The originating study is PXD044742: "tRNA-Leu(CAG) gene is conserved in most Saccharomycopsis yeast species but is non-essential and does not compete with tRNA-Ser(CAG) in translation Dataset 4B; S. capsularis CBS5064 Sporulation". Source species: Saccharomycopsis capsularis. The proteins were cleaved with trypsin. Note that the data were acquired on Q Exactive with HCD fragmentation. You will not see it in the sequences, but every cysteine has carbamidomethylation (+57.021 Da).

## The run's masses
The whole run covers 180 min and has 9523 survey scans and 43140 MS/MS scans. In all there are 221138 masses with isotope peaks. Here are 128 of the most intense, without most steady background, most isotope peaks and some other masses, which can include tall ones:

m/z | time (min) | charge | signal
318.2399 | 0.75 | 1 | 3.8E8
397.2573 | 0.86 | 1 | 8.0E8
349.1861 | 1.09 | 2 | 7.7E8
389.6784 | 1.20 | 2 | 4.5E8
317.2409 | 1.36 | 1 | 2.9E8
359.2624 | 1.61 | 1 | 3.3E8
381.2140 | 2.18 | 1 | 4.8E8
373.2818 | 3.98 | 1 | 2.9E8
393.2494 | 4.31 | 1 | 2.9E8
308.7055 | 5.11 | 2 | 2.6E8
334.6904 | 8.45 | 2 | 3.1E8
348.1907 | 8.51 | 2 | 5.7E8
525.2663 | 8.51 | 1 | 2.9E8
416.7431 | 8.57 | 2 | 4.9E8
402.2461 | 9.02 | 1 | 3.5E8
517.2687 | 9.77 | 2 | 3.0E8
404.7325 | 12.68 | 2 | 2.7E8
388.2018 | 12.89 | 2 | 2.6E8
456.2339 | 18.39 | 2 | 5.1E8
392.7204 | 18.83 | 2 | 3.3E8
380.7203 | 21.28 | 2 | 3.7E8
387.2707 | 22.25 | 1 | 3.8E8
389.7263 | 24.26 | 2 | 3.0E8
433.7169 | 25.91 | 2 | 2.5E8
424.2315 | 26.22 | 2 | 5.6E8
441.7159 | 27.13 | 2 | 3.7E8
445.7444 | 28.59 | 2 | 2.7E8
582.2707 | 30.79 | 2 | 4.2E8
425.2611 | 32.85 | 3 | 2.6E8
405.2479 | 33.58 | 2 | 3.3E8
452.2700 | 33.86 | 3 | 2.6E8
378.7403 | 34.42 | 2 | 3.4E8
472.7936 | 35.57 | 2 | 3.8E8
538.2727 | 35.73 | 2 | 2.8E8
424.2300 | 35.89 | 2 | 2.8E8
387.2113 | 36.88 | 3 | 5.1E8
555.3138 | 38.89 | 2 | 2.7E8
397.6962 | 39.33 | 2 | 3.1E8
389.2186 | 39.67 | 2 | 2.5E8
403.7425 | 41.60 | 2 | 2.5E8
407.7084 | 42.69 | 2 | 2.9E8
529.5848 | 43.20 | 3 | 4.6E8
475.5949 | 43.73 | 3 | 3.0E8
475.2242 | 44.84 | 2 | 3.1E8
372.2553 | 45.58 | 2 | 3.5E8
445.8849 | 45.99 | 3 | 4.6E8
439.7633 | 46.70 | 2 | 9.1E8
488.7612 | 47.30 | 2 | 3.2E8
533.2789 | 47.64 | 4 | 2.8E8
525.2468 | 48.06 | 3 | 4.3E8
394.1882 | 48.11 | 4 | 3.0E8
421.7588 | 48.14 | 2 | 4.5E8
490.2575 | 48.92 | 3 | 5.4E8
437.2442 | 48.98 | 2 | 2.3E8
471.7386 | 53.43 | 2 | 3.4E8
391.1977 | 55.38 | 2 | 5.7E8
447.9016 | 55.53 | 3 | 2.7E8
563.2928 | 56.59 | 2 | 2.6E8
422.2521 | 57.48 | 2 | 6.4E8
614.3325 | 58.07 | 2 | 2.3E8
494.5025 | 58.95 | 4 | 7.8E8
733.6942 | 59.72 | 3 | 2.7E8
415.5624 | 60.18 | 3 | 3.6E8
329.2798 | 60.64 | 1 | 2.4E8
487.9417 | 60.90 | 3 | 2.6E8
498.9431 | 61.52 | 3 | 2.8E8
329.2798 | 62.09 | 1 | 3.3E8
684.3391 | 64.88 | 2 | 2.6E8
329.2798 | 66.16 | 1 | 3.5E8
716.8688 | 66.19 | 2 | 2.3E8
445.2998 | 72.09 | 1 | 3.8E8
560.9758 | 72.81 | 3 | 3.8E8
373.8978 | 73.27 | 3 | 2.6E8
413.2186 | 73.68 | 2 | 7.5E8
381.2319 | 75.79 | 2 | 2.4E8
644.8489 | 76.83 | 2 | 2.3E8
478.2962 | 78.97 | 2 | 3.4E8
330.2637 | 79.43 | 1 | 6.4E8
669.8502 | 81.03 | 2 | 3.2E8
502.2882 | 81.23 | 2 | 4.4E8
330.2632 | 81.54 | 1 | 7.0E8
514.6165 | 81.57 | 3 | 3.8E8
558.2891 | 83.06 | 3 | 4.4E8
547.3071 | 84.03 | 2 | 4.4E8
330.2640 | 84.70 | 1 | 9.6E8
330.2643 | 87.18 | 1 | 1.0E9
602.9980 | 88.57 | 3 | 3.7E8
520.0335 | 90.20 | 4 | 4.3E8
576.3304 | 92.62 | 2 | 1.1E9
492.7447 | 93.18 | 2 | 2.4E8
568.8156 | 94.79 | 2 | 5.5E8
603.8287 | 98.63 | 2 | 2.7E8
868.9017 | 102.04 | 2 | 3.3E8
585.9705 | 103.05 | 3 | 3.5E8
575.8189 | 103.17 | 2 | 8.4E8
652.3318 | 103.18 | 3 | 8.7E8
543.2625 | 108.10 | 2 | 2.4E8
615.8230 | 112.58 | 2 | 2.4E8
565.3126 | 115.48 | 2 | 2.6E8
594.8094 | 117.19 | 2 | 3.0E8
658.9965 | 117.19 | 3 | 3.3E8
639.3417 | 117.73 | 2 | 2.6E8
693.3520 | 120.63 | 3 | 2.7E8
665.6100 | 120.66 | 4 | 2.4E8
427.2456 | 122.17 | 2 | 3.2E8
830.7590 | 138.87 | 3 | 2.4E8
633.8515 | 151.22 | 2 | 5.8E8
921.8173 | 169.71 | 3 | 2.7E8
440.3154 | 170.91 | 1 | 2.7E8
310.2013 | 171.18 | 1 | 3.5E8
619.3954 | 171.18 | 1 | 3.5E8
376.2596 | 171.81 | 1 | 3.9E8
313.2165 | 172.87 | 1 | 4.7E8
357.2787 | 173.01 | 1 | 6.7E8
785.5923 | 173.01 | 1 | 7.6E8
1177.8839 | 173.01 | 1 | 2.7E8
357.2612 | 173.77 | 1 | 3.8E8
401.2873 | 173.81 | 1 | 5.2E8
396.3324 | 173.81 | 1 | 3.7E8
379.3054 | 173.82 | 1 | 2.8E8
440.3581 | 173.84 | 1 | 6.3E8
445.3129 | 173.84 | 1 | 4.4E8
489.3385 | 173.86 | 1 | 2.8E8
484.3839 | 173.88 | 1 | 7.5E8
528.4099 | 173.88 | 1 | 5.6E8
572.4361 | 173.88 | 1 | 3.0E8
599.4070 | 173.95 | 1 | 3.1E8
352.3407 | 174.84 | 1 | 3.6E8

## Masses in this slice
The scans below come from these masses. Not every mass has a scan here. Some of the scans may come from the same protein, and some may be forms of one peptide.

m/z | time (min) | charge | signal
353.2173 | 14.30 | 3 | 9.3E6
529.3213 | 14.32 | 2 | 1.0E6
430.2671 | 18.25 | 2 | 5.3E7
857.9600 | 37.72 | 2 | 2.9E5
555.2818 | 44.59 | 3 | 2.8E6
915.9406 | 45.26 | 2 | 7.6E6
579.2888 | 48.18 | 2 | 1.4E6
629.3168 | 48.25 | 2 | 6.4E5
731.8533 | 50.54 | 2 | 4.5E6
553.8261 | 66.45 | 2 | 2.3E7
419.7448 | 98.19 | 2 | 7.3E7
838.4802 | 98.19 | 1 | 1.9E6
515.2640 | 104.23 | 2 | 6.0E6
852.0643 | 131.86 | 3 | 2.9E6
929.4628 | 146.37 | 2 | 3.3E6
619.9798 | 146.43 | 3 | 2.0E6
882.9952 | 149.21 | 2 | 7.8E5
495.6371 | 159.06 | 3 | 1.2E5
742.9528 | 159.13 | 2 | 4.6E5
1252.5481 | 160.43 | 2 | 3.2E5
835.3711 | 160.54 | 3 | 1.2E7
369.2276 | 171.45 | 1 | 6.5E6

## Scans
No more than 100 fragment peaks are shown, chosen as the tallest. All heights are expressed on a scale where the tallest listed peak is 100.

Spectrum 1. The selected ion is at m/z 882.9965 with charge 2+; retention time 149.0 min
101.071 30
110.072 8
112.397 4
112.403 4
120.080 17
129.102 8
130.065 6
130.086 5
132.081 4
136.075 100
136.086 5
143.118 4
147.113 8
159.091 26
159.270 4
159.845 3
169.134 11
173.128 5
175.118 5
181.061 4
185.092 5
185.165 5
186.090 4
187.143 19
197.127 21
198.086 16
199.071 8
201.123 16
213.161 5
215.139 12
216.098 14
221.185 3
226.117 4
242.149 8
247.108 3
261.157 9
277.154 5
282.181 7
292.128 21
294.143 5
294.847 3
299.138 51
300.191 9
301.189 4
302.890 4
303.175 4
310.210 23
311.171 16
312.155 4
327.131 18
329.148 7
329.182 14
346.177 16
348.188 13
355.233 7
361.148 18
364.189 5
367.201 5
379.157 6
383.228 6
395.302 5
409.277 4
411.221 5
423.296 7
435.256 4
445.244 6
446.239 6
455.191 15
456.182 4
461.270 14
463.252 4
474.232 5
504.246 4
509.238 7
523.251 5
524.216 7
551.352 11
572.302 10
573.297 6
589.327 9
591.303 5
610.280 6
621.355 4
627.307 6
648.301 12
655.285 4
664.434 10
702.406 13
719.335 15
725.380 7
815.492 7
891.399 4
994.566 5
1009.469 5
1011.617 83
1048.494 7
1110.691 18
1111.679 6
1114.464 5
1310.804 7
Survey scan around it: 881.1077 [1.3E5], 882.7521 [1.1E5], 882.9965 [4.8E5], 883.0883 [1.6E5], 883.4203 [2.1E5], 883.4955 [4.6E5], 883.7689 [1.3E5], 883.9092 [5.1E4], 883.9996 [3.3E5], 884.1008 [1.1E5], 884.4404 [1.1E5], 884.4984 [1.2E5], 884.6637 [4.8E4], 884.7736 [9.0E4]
Plausible peptides: unassigned

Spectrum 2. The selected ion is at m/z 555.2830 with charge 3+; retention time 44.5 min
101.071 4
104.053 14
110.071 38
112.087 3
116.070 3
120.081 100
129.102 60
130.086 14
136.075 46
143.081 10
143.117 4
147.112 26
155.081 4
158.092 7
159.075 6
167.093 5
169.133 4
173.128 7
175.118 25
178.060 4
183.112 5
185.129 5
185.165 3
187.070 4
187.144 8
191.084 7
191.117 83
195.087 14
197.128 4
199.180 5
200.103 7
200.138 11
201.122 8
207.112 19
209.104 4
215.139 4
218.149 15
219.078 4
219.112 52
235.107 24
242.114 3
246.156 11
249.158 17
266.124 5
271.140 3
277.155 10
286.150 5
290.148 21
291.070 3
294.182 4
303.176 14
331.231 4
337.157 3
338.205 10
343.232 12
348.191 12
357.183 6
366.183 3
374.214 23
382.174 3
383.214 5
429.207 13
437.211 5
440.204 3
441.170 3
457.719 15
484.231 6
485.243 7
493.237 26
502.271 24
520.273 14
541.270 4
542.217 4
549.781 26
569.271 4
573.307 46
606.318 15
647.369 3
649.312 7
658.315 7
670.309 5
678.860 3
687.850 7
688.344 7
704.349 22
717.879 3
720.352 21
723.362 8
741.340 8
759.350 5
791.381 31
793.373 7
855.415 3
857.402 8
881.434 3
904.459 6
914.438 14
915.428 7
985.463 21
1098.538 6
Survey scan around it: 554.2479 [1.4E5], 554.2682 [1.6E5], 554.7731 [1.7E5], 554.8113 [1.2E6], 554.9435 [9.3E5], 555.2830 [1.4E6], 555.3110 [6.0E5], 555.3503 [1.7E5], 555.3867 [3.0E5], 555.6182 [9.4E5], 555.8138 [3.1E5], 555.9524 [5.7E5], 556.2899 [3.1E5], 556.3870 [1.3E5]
Plausible peptides:
- AKN[Deamidated]GAGSATLSMAQAGAR isolated at M+1: high, 90%
Interpreted peaks: y(1)+ at 175.12, y(2)+ at 246.16, y(3)+ at 303.18, y(4)+ at 374.21, y(5)+ at 502.27, y(6)+ at 573.31, y(7)+ at 704.35, y(8)+ at 791.38, y(9)+ at 904.46, b(2)+ at 200.14, b(8)+ at 658.32, y(1)-NH3+ at 158.09, y(3)-NH3+ at 286.15, y(4)-NH3+ at 357.18, y(5)-NH3+ at 485.24, b(2)-NH3+ at 183.11, b(6)-NH3++ at 242.11, b(7)-H2O+ at 569.27, b(10)-NH3+ at 855.42, internal AGA at 200.10, internal AQA at 271.14, Q immonium at 101.07, M immonium at 104.05, R-NH3 immonium at 112.09

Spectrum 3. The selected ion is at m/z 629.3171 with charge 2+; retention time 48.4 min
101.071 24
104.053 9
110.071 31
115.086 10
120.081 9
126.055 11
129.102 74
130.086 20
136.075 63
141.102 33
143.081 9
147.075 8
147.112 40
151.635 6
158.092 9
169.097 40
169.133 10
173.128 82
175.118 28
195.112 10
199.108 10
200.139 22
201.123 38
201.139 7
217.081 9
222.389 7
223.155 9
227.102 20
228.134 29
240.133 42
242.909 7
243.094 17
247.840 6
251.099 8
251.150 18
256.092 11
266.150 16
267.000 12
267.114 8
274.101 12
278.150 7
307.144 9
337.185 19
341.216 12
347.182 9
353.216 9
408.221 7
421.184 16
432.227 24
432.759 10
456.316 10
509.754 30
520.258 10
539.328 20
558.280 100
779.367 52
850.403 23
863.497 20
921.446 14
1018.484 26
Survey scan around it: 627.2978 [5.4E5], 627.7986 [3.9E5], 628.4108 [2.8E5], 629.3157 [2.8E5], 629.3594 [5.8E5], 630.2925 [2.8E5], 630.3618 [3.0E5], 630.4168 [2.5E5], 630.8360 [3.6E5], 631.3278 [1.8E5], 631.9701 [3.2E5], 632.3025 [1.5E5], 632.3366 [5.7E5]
Plausible peptides:
- AAPPAAPYSPGMK: very high, 99%
Interpreted peaks: y(1)+ at 147.11, y(2)+ at 278.15, y(4)+ at 432.23, y(7)+ at 779.37, y(8)+ at 850.40, y(9)+ at 921.45, y(10)+ at 1018.48, y(10)++ at 509.75, y(11)++ at 558.28, b(2)+ at 143.08, b(3)+ at 240.13, b(4)+ at 337.19, b(5)+ at 408.22, y(1)-H2O+ at 129.10, y(1)-NH3+ at 130.09, a(2)+ at 115.09, internal APP at 266.15, M immonium at 104.05, Y immonium at 136.08

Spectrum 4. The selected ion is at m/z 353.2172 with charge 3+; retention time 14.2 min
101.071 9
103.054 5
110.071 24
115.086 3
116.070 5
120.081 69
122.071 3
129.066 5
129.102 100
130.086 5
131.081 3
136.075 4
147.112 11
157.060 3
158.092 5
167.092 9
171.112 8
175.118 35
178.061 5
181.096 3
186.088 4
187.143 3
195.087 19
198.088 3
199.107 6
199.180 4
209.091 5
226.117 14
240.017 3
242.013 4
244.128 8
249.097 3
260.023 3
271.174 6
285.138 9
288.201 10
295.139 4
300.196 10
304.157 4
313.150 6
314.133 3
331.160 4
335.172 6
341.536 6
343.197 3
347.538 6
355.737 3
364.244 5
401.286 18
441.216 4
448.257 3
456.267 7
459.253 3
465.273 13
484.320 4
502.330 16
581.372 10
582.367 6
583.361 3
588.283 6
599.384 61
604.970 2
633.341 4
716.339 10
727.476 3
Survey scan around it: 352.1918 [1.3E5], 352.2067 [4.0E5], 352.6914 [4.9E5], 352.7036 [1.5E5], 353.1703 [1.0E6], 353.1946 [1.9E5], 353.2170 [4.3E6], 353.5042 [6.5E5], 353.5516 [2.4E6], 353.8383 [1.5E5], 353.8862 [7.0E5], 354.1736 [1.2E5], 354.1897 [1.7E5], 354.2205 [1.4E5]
Plausible peptides:
- KSDKPTLIR: very high, 99%
Interpreted peaks: y(1)+ at 175.12, y(2)+ at 288.20, y(3)+ at 401.29, y(4)+ at 502.33, y(5)+ at 599.38, y(5)++ at 300.20, y(6)+ at 727.48, y(6)++ at 364.24, y(8)++ at 465.27, b(3)+ at 331.16, b(4)+ at 459.25, y(1)-NH3+ at 158.09, y(2)-NH3+ at 271.17, y(4)-H2O+ at 484.32, y(5)-H2O+ at 581.37, y(8)-H2O++ at 456.27, b(2)-NH3+ at 199.11, b(3)-H2O+ at 313.15, b(3)-NH3+ at 314.13, parent-NH3+++ at 347.54

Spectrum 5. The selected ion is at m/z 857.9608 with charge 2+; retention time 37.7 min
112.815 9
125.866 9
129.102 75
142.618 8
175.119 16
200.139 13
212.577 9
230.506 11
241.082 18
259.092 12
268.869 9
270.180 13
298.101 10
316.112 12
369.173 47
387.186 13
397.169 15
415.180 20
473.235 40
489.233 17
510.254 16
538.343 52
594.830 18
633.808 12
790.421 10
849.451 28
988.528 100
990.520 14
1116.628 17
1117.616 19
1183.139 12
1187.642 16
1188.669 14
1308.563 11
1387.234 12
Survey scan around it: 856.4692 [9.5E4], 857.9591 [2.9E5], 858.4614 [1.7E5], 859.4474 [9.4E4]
Plausible peptides: not identified

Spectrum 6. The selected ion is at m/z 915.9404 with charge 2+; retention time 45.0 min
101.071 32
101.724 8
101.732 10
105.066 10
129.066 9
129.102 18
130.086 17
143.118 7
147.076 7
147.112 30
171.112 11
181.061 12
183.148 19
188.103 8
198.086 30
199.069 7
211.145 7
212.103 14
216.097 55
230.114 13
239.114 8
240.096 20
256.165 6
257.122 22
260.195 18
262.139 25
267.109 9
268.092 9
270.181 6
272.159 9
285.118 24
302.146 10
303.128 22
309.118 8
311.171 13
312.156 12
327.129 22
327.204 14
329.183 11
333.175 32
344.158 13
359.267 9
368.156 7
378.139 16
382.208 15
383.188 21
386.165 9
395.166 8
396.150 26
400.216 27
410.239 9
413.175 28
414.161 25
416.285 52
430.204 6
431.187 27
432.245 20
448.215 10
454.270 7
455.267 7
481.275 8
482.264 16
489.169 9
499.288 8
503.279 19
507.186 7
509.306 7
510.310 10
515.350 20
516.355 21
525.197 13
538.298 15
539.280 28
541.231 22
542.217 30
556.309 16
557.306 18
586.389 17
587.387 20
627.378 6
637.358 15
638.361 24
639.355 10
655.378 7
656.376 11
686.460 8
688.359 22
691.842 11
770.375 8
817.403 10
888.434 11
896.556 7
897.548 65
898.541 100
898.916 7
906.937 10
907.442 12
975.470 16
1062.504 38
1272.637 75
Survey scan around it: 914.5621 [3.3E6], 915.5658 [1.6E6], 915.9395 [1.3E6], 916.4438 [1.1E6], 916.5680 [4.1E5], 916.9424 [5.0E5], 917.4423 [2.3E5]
Plausible peptides: no reliable match

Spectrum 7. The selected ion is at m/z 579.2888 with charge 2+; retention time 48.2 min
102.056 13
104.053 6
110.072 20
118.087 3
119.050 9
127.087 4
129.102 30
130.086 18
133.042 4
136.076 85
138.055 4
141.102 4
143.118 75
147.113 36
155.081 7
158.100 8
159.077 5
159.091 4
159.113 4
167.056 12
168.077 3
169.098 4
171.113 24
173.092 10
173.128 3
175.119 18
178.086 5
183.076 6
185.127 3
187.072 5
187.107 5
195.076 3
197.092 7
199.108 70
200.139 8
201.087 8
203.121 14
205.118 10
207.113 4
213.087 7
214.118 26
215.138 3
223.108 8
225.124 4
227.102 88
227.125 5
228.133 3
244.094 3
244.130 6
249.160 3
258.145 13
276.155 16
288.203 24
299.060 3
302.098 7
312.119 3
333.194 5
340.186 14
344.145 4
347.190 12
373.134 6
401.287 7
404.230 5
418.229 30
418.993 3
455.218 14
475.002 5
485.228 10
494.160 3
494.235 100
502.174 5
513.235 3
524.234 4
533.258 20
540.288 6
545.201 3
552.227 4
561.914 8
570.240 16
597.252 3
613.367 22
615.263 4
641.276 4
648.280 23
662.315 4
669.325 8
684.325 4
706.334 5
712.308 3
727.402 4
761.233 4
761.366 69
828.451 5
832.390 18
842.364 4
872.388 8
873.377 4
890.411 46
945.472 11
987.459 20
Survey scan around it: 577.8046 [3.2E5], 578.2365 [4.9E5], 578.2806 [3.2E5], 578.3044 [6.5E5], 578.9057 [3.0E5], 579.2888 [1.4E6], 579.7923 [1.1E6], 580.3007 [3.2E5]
Plausible peptides:
- AVPELDDAAEK: very high, 99%
Interpreted peaks: y(1)+ at 147.11, y(2)+ at 276.16, y(3)+ at 347.19, y(4)+ at 418.23, y(5)+ at 533.26, y(6)+ at 648.28, y(7)+ at 761.37, y(8)+ at 890.41, y(9)+ at 987.46, y(9)++ at 494.24, b(2)+ at 171.11, y(1)-H2O+ at 129.10, y(1)-NH3+ at 130.09, y(2)-H2O+ at 258.15, y(8)-NH3+ at 873.38, y(9)-H2O++ at 485.23, a(2)+ at 143.12, internal DDA at 302.10, internal PEL at 340.19, internal LDD at 344.15, internal DDAA at 373.13, internal PELDD at 570.24, internal PELDDA at 641.28, E immonium at 102.06

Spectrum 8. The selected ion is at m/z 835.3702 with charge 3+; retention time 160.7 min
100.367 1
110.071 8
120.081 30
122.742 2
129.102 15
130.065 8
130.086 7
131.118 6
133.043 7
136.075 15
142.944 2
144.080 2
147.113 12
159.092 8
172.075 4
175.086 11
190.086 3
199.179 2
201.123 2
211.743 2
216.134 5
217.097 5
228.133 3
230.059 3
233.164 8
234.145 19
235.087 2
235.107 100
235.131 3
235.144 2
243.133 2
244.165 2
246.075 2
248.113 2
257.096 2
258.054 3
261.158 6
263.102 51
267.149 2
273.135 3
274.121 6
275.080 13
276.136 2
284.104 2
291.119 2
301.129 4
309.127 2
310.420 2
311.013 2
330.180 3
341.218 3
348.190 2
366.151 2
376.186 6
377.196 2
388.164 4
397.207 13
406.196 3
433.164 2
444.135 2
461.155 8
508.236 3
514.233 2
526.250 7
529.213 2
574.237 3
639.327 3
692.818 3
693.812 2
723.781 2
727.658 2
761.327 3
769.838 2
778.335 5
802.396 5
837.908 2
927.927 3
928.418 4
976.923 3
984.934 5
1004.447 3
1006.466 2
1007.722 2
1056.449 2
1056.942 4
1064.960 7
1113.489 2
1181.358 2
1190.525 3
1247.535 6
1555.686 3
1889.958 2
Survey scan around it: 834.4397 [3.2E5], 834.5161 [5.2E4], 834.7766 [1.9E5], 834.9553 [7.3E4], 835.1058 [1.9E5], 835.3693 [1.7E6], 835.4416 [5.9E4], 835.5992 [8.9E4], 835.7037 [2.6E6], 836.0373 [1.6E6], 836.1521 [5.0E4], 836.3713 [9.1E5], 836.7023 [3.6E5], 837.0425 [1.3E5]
Plausible peptides:
- DFICNWLGNHGWSDYLEYSK: very high, 99%
Interpreted peaks: y(1)+ at 147.11, y(2)+ at 234.15, y(3)+ at 397.21, y(4)+ at 526.25, y(5)+ at 639.33, y(6)+ at 802.40, y(8)+ at 1004.45, y(9)+ at 1190.53, y(10)+ at 1247.54, y(11)++ at 692.82, y(13)+ at 1555.69, y(13)++ at 778.34, y(15)++ at 927.93, y(16)++ at 984.93, y(17)++ at 1064.96, b(2)+ at 263.10, b(3)+ at 376.19, y(1)-H2O+ at 129.10, y(1)-NH3+ at 130.09, y(2)-H2O+ at 216.13, y(4)-H2O+ at 508.24, y(13)-NH3++ at 769.84, y(17)-NH3++ at 1056.45, a(2)+ at 235.11, a(3)+ at 348.19, internal FI-CO at 233.16, internal LE at 243.13, internal FI at 261.16, internal NW-CO at 273.14, internal IC at 274.12, internal CN at 275.08, internal NW at 301.13, internal GNH at 309.13, internal GNHG at 366.15, internal ICN at 388.16, internal YLE at 406.20, H immonium at 110.07, F immonium at 120.08, C(cam) immonium at 133.04, Y immonium at 136.08, W immonium at 159.09, y(17)-NH3++ isotope at 1056.94

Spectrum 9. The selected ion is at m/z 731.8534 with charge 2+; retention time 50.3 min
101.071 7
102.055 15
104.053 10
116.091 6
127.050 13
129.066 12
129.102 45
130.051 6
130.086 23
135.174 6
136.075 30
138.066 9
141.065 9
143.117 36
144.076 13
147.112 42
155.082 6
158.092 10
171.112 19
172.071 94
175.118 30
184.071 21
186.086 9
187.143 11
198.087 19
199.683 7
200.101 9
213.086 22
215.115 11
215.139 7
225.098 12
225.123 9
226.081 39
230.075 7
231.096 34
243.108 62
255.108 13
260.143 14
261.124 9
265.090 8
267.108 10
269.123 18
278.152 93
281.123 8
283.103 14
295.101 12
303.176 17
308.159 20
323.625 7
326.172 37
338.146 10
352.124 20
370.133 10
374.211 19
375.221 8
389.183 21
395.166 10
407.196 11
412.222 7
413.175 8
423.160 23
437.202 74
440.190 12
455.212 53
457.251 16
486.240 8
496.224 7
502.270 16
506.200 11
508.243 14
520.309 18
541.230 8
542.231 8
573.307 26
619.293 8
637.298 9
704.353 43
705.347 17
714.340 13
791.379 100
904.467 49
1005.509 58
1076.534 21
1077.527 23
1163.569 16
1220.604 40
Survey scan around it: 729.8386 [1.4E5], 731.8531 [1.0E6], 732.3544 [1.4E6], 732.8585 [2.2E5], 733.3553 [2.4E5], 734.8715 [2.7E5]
Plausible peptides:
- NGAGSATLSMAQAGAR: very high, 99%
Interpreted peaks: y(1)+ at 175.12, y(3)+ at 303.18, y(4)+ at 374.21, y(5)+ at 502.27, y(6)+ at 573.31, y(7)+ at 704.35, y(8)+ at 791.38, y(9)+ at 904.47, y(10)+ at 1005.51, y(11)+ at 1076.53, y(12)+ at 1163.57, y(13)+ at 1220.60, b(2)+ at 172.07, b(3)+ at 243.11, y(1)-NH3+ at 158.09, b(3)-H2O+ at 225.10, b(3)-NH3+ at 226.08, b(4)-NH3+ at 283.10, b(5)-NH3+ at 370.13, b(6)-H2O+ at 440.19, b(7)-H2O+ at 541.23, a(2)+ at 144.08, a(3)+ at 215.12, internal GA at 129.07, internal GAG at 186.09, internal TL-CO at 187.14, internal AQ at 200.10, internal TL at 215.14, Q immonium at 101.07, M immonium at 104.05

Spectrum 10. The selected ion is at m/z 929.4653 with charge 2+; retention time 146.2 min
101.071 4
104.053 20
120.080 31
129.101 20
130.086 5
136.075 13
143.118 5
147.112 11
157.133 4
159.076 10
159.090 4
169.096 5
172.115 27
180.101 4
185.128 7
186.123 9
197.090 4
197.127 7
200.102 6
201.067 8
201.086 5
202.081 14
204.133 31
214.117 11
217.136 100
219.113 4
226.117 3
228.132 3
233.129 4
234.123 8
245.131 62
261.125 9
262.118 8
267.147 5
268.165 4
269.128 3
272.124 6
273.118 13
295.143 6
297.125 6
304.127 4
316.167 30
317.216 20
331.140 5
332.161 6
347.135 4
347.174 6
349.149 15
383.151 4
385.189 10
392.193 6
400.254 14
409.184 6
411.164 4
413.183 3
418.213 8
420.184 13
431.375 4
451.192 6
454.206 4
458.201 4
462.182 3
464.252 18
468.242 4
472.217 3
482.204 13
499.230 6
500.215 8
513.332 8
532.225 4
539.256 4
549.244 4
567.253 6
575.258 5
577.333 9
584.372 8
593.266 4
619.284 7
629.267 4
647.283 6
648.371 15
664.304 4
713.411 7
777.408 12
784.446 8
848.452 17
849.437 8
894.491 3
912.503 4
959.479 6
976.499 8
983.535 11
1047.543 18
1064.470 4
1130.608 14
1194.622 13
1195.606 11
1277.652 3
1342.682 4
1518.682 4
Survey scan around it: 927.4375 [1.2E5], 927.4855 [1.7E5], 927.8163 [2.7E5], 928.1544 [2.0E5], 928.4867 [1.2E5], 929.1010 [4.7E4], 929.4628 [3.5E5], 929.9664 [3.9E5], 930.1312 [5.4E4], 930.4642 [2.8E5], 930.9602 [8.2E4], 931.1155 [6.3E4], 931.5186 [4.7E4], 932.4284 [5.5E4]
Plausible peptides:
- MLASNFFAQAEALM[Oxidation]LGK: very high, 99%
Interpreted peaks: y(1)+ at 147.11, y(2)+ at 204.13, y(3)+ at 317.22, y(4)+ at 464.25, y(5)+ at 577.33, y(6)+ at 648.37, y(7)+ at 777.41, y(8)+ at 848.45, y(9)+ at 976.50, y(10)+ at 1047.54, y(11)+ at 1194.62, b(2)+ at 245.13, b(3)+ at 316.17, b(6)+ at 664.30, y(1)-H2O+ at 129.10, y(1)-NH3+ at 130.09, y(2)-H2O+ at 186.12, y(4)-CH4SO+ at 400.25, y(6)-CH4SO+ at 584.37, y(7)-CH4SO+ at 713.41, y(9)-NH3+ at 959.48, y(11)-CH4SO+ at 1130.61, b(4)-H2O+ at 385.19, b(5)-H2O+ at 499.23, b(5)-NH3+ at 500.22, b(6)-NH3+ at 647.28, b(10)-NH3+ at 1064.47, a(2)+ at 217.14, internal LA-CO at 157.13, internal AS at 159.08, internal LA at 185.13, internal AQ at 200.10, internal AE at 201.09, internal SN at 202.08, internal FA at 219.11, internal LM[Oxidation]-CO at 233.13, internal NF-CO at 234.12, internal LM[Oxidation] at 261.13, internal NF at 262.12, internal FF-CO at 267.15, internal AEA at 272.12, internal ASN at 273.12, internal FF at 295.14, internal SNF-H2O at 331.14, internal ALM[Oxidation] at 332.16, internal SNF at 349.15, internal NFF at 409.18, internal ASNF at 420.18, Q immonium at 101.07, M immonium at 104.05, F immonium at 120.08

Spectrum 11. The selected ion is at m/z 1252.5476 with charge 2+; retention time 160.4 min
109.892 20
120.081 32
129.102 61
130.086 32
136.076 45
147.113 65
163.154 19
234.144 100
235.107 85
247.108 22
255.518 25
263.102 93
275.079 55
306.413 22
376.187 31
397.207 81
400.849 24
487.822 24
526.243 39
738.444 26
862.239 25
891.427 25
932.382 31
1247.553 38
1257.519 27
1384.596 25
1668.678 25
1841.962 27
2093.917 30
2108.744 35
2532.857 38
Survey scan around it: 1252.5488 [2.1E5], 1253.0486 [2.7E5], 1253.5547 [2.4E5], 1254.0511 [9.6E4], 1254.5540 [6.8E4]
Same neutral mass as scan 8, in a different charge state and at about the same time. The peaks in common include that scan's b(2)+, b(3)+, y(1)+, y(2)+, y(3)+, y(4)+ and y(10)+.
Plausible peptides:
- DFICNWLGNHGWSDYLEYSK: high, 90%
Interpreted peaks: y(1)+ at 147.11, y(2)+ at 234.14, y(3)+ at 397.21, y(4)+ at 526.24, y(10)+ at 1247.55, b(2)+ at 263.10, b(3)+ at 376.19, y(1)-H2O+ at 129.10, y(1)-NH3+ at 130.09, a(2)+ at 235.11, internal CN at 275.08, F immonium at 120.08, Y immonium at 136.08

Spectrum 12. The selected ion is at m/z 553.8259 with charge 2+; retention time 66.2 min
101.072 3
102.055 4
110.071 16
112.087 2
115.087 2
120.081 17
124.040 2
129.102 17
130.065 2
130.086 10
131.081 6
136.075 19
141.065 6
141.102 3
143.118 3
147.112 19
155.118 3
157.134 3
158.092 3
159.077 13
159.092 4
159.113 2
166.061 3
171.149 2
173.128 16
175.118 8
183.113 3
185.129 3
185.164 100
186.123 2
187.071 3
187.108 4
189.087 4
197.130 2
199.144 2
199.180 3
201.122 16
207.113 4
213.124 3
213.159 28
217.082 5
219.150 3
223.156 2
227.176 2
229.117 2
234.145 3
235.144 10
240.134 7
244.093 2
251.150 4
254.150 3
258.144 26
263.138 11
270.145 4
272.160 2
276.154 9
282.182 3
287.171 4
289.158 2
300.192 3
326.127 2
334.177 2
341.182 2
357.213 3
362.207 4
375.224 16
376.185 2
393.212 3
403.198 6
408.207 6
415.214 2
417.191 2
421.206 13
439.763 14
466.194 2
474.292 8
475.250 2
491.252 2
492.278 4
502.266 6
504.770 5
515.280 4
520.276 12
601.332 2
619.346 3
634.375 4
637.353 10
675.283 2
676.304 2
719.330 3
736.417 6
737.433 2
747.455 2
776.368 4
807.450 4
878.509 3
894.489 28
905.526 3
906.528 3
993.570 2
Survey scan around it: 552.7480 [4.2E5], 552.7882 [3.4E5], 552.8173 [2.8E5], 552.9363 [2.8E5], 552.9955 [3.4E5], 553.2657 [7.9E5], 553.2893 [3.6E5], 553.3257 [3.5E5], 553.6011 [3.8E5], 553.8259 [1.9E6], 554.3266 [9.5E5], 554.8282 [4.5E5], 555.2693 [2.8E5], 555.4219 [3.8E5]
Plausible peptides:
- LVSAVYVVEK: very high, 99%
Interpreted peaks: y(1)+ at 147.11, y(2)+ at 276.15, y(3)+ at 375.22, y(4)+ at 474.29, y(5)+ at 637.35, y(6)+ at 736.42, y(7)+ at 807.45, y(8)+ at 894.49, y(9)+ at 993.57, b(2)+ at 213.16, b(3)+ at 300.19, y(1)-H2O+ at 129.10, y(1)-NH3+ at 130.09, y(2)-H2O+ at 258.14, y(3)-H2O+ at 357.21, y(5)-H2O+ at 619.35, b(3)-H2O+ at 282.18, a(2)+ at 185.16, internal SA-CO at 131.08, internal SA-H2O at 141.07, internal SA at 159.08, internal VS-CO at 159.11, internal VV-CO at 171.15, internal VS at 187.11, internal VV at 199.14, internal VE-CO at 201.12, internal VE at 229.12, internal VY-CO at 235.14, internal VY at 263.14, internal AVY at 334.18, internal VYV at 362.21, internal SAVY at 421.21, internal YVVE at 491.25, E immonium at 102.06, Y immonium at 136.08

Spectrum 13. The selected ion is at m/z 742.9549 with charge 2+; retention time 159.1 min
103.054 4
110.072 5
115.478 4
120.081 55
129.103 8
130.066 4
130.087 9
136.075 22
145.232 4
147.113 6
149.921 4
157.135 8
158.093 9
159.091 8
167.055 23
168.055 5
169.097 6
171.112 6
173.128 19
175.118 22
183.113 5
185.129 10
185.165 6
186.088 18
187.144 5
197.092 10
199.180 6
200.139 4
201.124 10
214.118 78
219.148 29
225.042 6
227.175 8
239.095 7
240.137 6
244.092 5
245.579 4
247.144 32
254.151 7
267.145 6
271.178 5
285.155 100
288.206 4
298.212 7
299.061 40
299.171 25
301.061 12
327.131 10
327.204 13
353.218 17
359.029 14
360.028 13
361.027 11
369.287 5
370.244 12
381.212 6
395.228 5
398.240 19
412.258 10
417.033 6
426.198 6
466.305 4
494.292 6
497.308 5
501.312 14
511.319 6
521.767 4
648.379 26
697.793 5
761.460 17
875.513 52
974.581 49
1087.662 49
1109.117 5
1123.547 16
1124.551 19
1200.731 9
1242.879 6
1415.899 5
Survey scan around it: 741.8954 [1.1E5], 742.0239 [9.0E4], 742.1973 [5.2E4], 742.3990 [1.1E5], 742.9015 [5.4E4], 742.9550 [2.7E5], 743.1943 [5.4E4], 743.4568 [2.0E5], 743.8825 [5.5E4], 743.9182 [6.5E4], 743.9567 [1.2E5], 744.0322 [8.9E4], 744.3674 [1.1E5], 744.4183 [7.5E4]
Plausible peptides:
- VNAILVNIFGGIVR: very high, 99%
Interpreted peaks: y(1)+ at 175.12, y(5)+ at 501.31, y(6)+ at 648.38, y(7)+ at 761.46, y(8)+ at 875.51, y(9)+ at 974.58, y(10)+ at 1087.66, y(11)+ at 1200.73, b(2)+ at 214.12, b(3)+ at 285.16, b(4)+ at 398.24, b(5)+ at 511.32, y(1)-NH3+ at 158.09, y(3)-NH3+ at 370.24, b(2)-NH3+ at 197.09, b(3)-H2O+ at 267.15, b(4)-NH3+ at 381.21, b(5)-NH3+ at 494.29, internal AI-CO at 157.14, internal GI at 171.11, internal AI at 185.13, internal NA at 186.09, internal IL-CO at 199.18, internal IL at 227.18, internal AIL at 298.21, internal NAI at 299.17, internal LVN at 327.20, F immonium at 120.08

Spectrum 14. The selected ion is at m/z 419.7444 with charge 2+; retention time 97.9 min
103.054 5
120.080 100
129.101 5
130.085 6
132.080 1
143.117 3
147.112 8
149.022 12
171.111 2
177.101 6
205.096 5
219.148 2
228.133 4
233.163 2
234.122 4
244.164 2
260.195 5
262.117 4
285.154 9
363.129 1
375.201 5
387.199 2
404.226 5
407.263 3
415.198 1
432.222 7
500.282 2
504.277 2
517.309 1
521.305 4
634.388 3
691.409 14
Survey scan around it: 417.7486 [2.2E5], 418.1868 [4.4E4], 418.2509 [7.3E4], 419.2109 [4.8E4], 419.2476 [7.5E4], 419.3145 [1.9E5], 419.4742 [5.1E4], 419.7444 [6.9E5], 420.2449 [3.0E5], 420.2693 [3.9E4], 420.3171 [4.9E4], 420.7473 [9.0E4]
Plausible peptides:
- FGLNFIK: very high, 99%
Interpreted peaks: y(1)+ at 147.11, y(2)+ at 260.20, y(3)+ at 407.26, y(4)+ at 521.31, y(5)+ at 634.39, y(6)+ at 691.41, b(2)+ at 205.10, b(4)+ at 432.22, y(1)-H2O+ at 129.10, y(1)-NH3+ at 130.09, y(4)-NH3+ at 504.28, b(4)-NH3+ at 415.20, a(2)+ at 177.10, a(4)+ at 404.23, internal GL-CO at 143.12, internal GL at 171.11, internal LN at 228.13, internal NF-CO at 234.12, internal NF at 262.12, internal GLN at 285.15, internal LNF at 375.20, F immonium at 120.08

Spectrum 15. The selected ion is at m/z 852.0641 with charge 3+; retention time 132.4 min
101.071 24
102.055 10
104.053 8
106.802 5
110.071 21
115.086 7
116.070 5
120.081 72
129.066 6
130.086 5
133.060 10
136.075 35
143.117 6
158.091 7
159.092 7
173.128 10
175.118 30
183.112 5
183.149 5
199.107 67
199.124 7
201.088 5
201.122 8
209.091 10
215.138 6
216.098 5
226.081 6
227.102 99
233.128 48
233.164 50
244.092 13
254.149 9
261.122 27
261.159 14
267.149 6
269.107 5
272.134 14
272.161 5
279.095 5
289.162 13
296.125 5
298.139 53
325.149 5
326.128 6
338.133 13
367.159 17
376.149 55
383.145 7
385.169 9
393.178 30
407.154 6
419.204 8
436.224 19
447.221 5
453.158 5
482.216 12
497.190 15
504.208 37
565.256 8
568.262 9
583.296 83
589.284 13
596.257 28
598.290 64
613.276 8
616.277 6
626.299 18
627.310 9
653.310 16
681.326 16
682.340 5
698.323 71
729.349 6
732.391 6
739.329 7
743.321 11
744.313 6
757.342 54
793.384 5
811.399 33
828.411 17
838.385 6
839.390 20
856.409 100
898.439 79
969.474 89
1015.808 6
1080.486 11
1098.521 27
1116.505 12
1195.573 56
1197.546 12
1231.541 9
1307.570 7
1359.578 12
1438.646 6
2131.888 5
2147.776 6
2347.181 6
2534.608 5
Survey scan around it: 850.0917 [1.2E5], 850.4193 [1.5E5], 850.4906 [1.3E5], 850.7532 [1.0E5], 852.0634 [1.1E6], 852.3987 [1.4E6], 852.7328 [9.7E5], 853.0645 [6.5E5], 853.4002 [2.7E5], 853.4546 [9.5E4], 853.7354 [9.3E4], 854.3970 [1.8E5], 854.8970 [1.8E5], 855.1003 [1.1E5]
Plausible peptides:
- LFNGGHMVP[Oxidation]M[Oxidation]DQPEASLDFFNR: high, 90%
Interpreted peaks: y(1)+ at 175.12, y(2)+ at 289.16, y(3)+ at 436.22, y(4)+ at 583.30, y(5)+ at 698.32, y(6)+ at 811.40, y(7)+ at 898.44, y(9)+ at 1098.52, y(10)+ at 1195.57, y(10)++ at 598.29, y(12)+ at 1438.65, b(2)+ at 261.16, b(6)+ at 626.30, b(7)+ at 757.34, b(8)+ at 856.41, b(9)+ at 969.47, b(10)+ at 1116.51, b(12)+ at 1359.58, y(1)-NH3+ at 158.09, y(2)-NH3+ at 272.13, y(3)-NH3+ at 419.20, y(6)-H2O+ at 793.38, y(10)-H2O++ at 589.28, y(11)-H2O++ at 653.31, b(7)-H2O+ at 739.33, b(8)-NH3+ at 839.39, a(2)+ at 233.16, a(7)+ at 729.35, a(8)+ at 828.41, internal SL-CO at 173.13, internal SL-H2O at 183.11, internal PE-CO at 199.11, internal EA at 201.09, internal SL at 201.12, internal PE-H2O at 209.09, internal DQ-CO at 216.10, internal PE at 227.10, internal DQ at 244.09, internal ASL-H2O at 254.15, internal HM at 269.11, internal ASL at 272.16, internal PEA at 298.14, internal GHM at 326.13, internal PEAS at 385.17, Q immonium at 101.07, E immonium at 102.06, M immonium at 104.05, H immonium at 110.07, F immonium at 120.08

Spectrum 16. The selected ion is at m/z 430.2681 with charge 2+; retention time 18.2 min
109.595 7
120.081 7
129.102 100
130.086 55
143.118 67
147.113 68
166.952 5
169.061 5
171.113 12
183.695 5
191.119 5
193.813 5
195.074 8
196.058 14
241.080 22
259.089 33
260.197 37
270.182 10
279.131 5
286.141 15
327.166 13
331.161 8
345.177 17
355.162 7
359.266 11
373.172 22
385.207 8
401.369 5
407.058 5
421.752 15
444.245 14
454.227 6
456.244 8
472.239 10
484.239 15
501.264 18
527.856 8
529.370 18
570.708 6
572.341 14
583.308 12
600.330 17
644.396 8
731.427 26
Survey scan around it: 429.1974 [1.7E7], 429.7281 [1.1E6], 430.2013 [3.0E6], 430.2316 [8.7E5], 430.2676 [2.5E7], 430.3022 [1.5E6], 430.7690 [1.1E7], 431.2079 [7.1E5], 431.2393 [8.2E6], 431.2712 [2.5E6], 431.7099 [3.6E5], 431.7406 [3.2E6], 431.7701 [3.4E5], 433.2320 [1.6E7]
Plausible peptides:
- KSDGIVIK: very high, 99%
Interpreted peaks: y(1)+ at 147.11, y(2)+ at 260.20, y(3)+ at 359.27, y(5)+ at 529.37, y(6)+ at 644.40, y(7)+ at 731.43, b(3)+ at 331.16, b(5)+ at 501.26, b(6)+ at 600.33, y(1)-H2O+ at 129.10, y(1)-NH3+ at 130.09, b(5)-NH3+ at 484.24, b(6)-NH3+ at 583.31, a(6)+ at 572.34, parent-NH3++ at 421.75, internal GIV at 270.18, internal DGI at 286.14, internal SDGI at 373.17, internal DGIV at 385.21

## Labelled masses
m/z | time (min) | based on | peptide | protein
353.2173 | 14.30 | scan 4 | KSDKPTLIR | Transketolase (A0AAV5QIC9)
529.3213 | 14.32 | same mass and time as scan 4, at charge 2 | KSDKPTLIR | Transketolase (A0AAV5QIC9)
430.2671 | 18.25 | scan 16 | KSDGIVIK | Succinate--CoA ligase [ADP-forming] subunit beta, mitochondrial (A0AAV5QIG4)
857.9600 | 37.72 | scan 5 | unknown | -
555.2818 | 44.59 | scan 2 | AKN[Deamidated]GAGSATLSMAQAGAR isolated at M+1 | Malate dehydrogenase (A0AAV5QS28)
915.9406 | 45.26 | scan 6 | unknown | -
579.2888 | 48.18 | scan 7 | AVPELDDAAEK | Succinate--CoA ligase [ADP-forming] subunit beta, mitochondrial (A0AAV5QIG4)
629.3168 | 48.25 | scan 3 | AAPPAAPYSPGMK | Isoleucine biosynthesis protein (A0AAV5QW21)
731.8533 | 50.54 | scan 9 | NGAGSATLSMAQAGAR | Malate dehydrogenase (A0AAV5QS28)
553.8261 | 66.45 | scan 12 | LVSAVYVVEK | Succinate--CoA ligase [ADP-forming] subunit beta, mitochondrial (A0AAV5QIG4)
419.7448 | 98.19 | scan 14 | FGLNFIK | Succinate--CoA ligase [ADP-forming] subunit beta, mitochondrial (A0AAV5QIG4)
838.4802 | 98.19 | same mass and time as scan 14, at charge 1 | FGLNFIK | Succinate--CoA ligase [ADP-forming] subunit beta, mitochondrial (A0AAV5QIG4)
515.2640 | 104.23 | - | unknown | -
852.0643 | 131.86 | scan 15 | LFNGGHMVP[Oxidation]M[Oxidation]DQPEASLDFFNR | Carboxypeptidase (A0AAV5QJ30)
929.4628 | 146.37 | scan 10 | MLASNFFAQAEALM[Oxidation]LGK | Glucose-6-phosphate isomerase (A0AAV5QQR8)
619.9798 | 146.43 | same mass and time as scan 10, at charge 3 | MLASNFFAQAEALM[Oxidation]LGK | Glucose-6-phosphate isomerase (A0AAV5QQR8)
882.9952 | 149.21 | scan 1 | unknown | -
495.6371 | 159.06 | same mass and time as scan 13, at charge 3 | VNAILVNIFGGIVR | Succinate--CoA ligase [ADP-forming] subunit beta, mitochondrial (A0AAV5QIG4)
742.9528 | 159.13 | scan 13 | VNAILVNIFGGIVR | Succinate--CoA ligase [ADP-forming] subunit beta, mitochondrial (A0AAV5QIG4)
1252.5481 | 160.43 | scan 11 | DFICNWLGNHGWSDYLEYSK | Carboxypeptidase (A0AAV5QJ30)
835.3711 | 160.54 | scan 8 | DFICNWLGNHGWSDYLEYSK | Carboxypeptidase (A0AAV5QJ30)
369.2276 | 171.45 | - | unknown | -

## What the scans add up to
- Scans 2 and 9: 2 peptides of Malate dehydrogenase (DASC09_047050, A0AAV5QS28, Saccharomycopsis crataegensis). These scans cover residues 233-250 of its 335 residues.
- Scans 7, 12, 13, 14 and 16: 5 peptides of Succinate--CoA ligase [ADP-forming] subunit beta, mitochondrial (DASC09_016000, A0AAV5QIG4, Saccharomycopsis crataegensis). These scans cover residues 63-70, 123-132, 279-285, 342-355 and 401-411 of its 432 residues.
- Scans 8, 11 and 15: 2 peptides of Carboxypeptidase (DASC09_019470, A0AAV5QJ30, Saccharomycopsis crataegensis). These scans cover residues 464-483 and 517-538 of its 548 residues.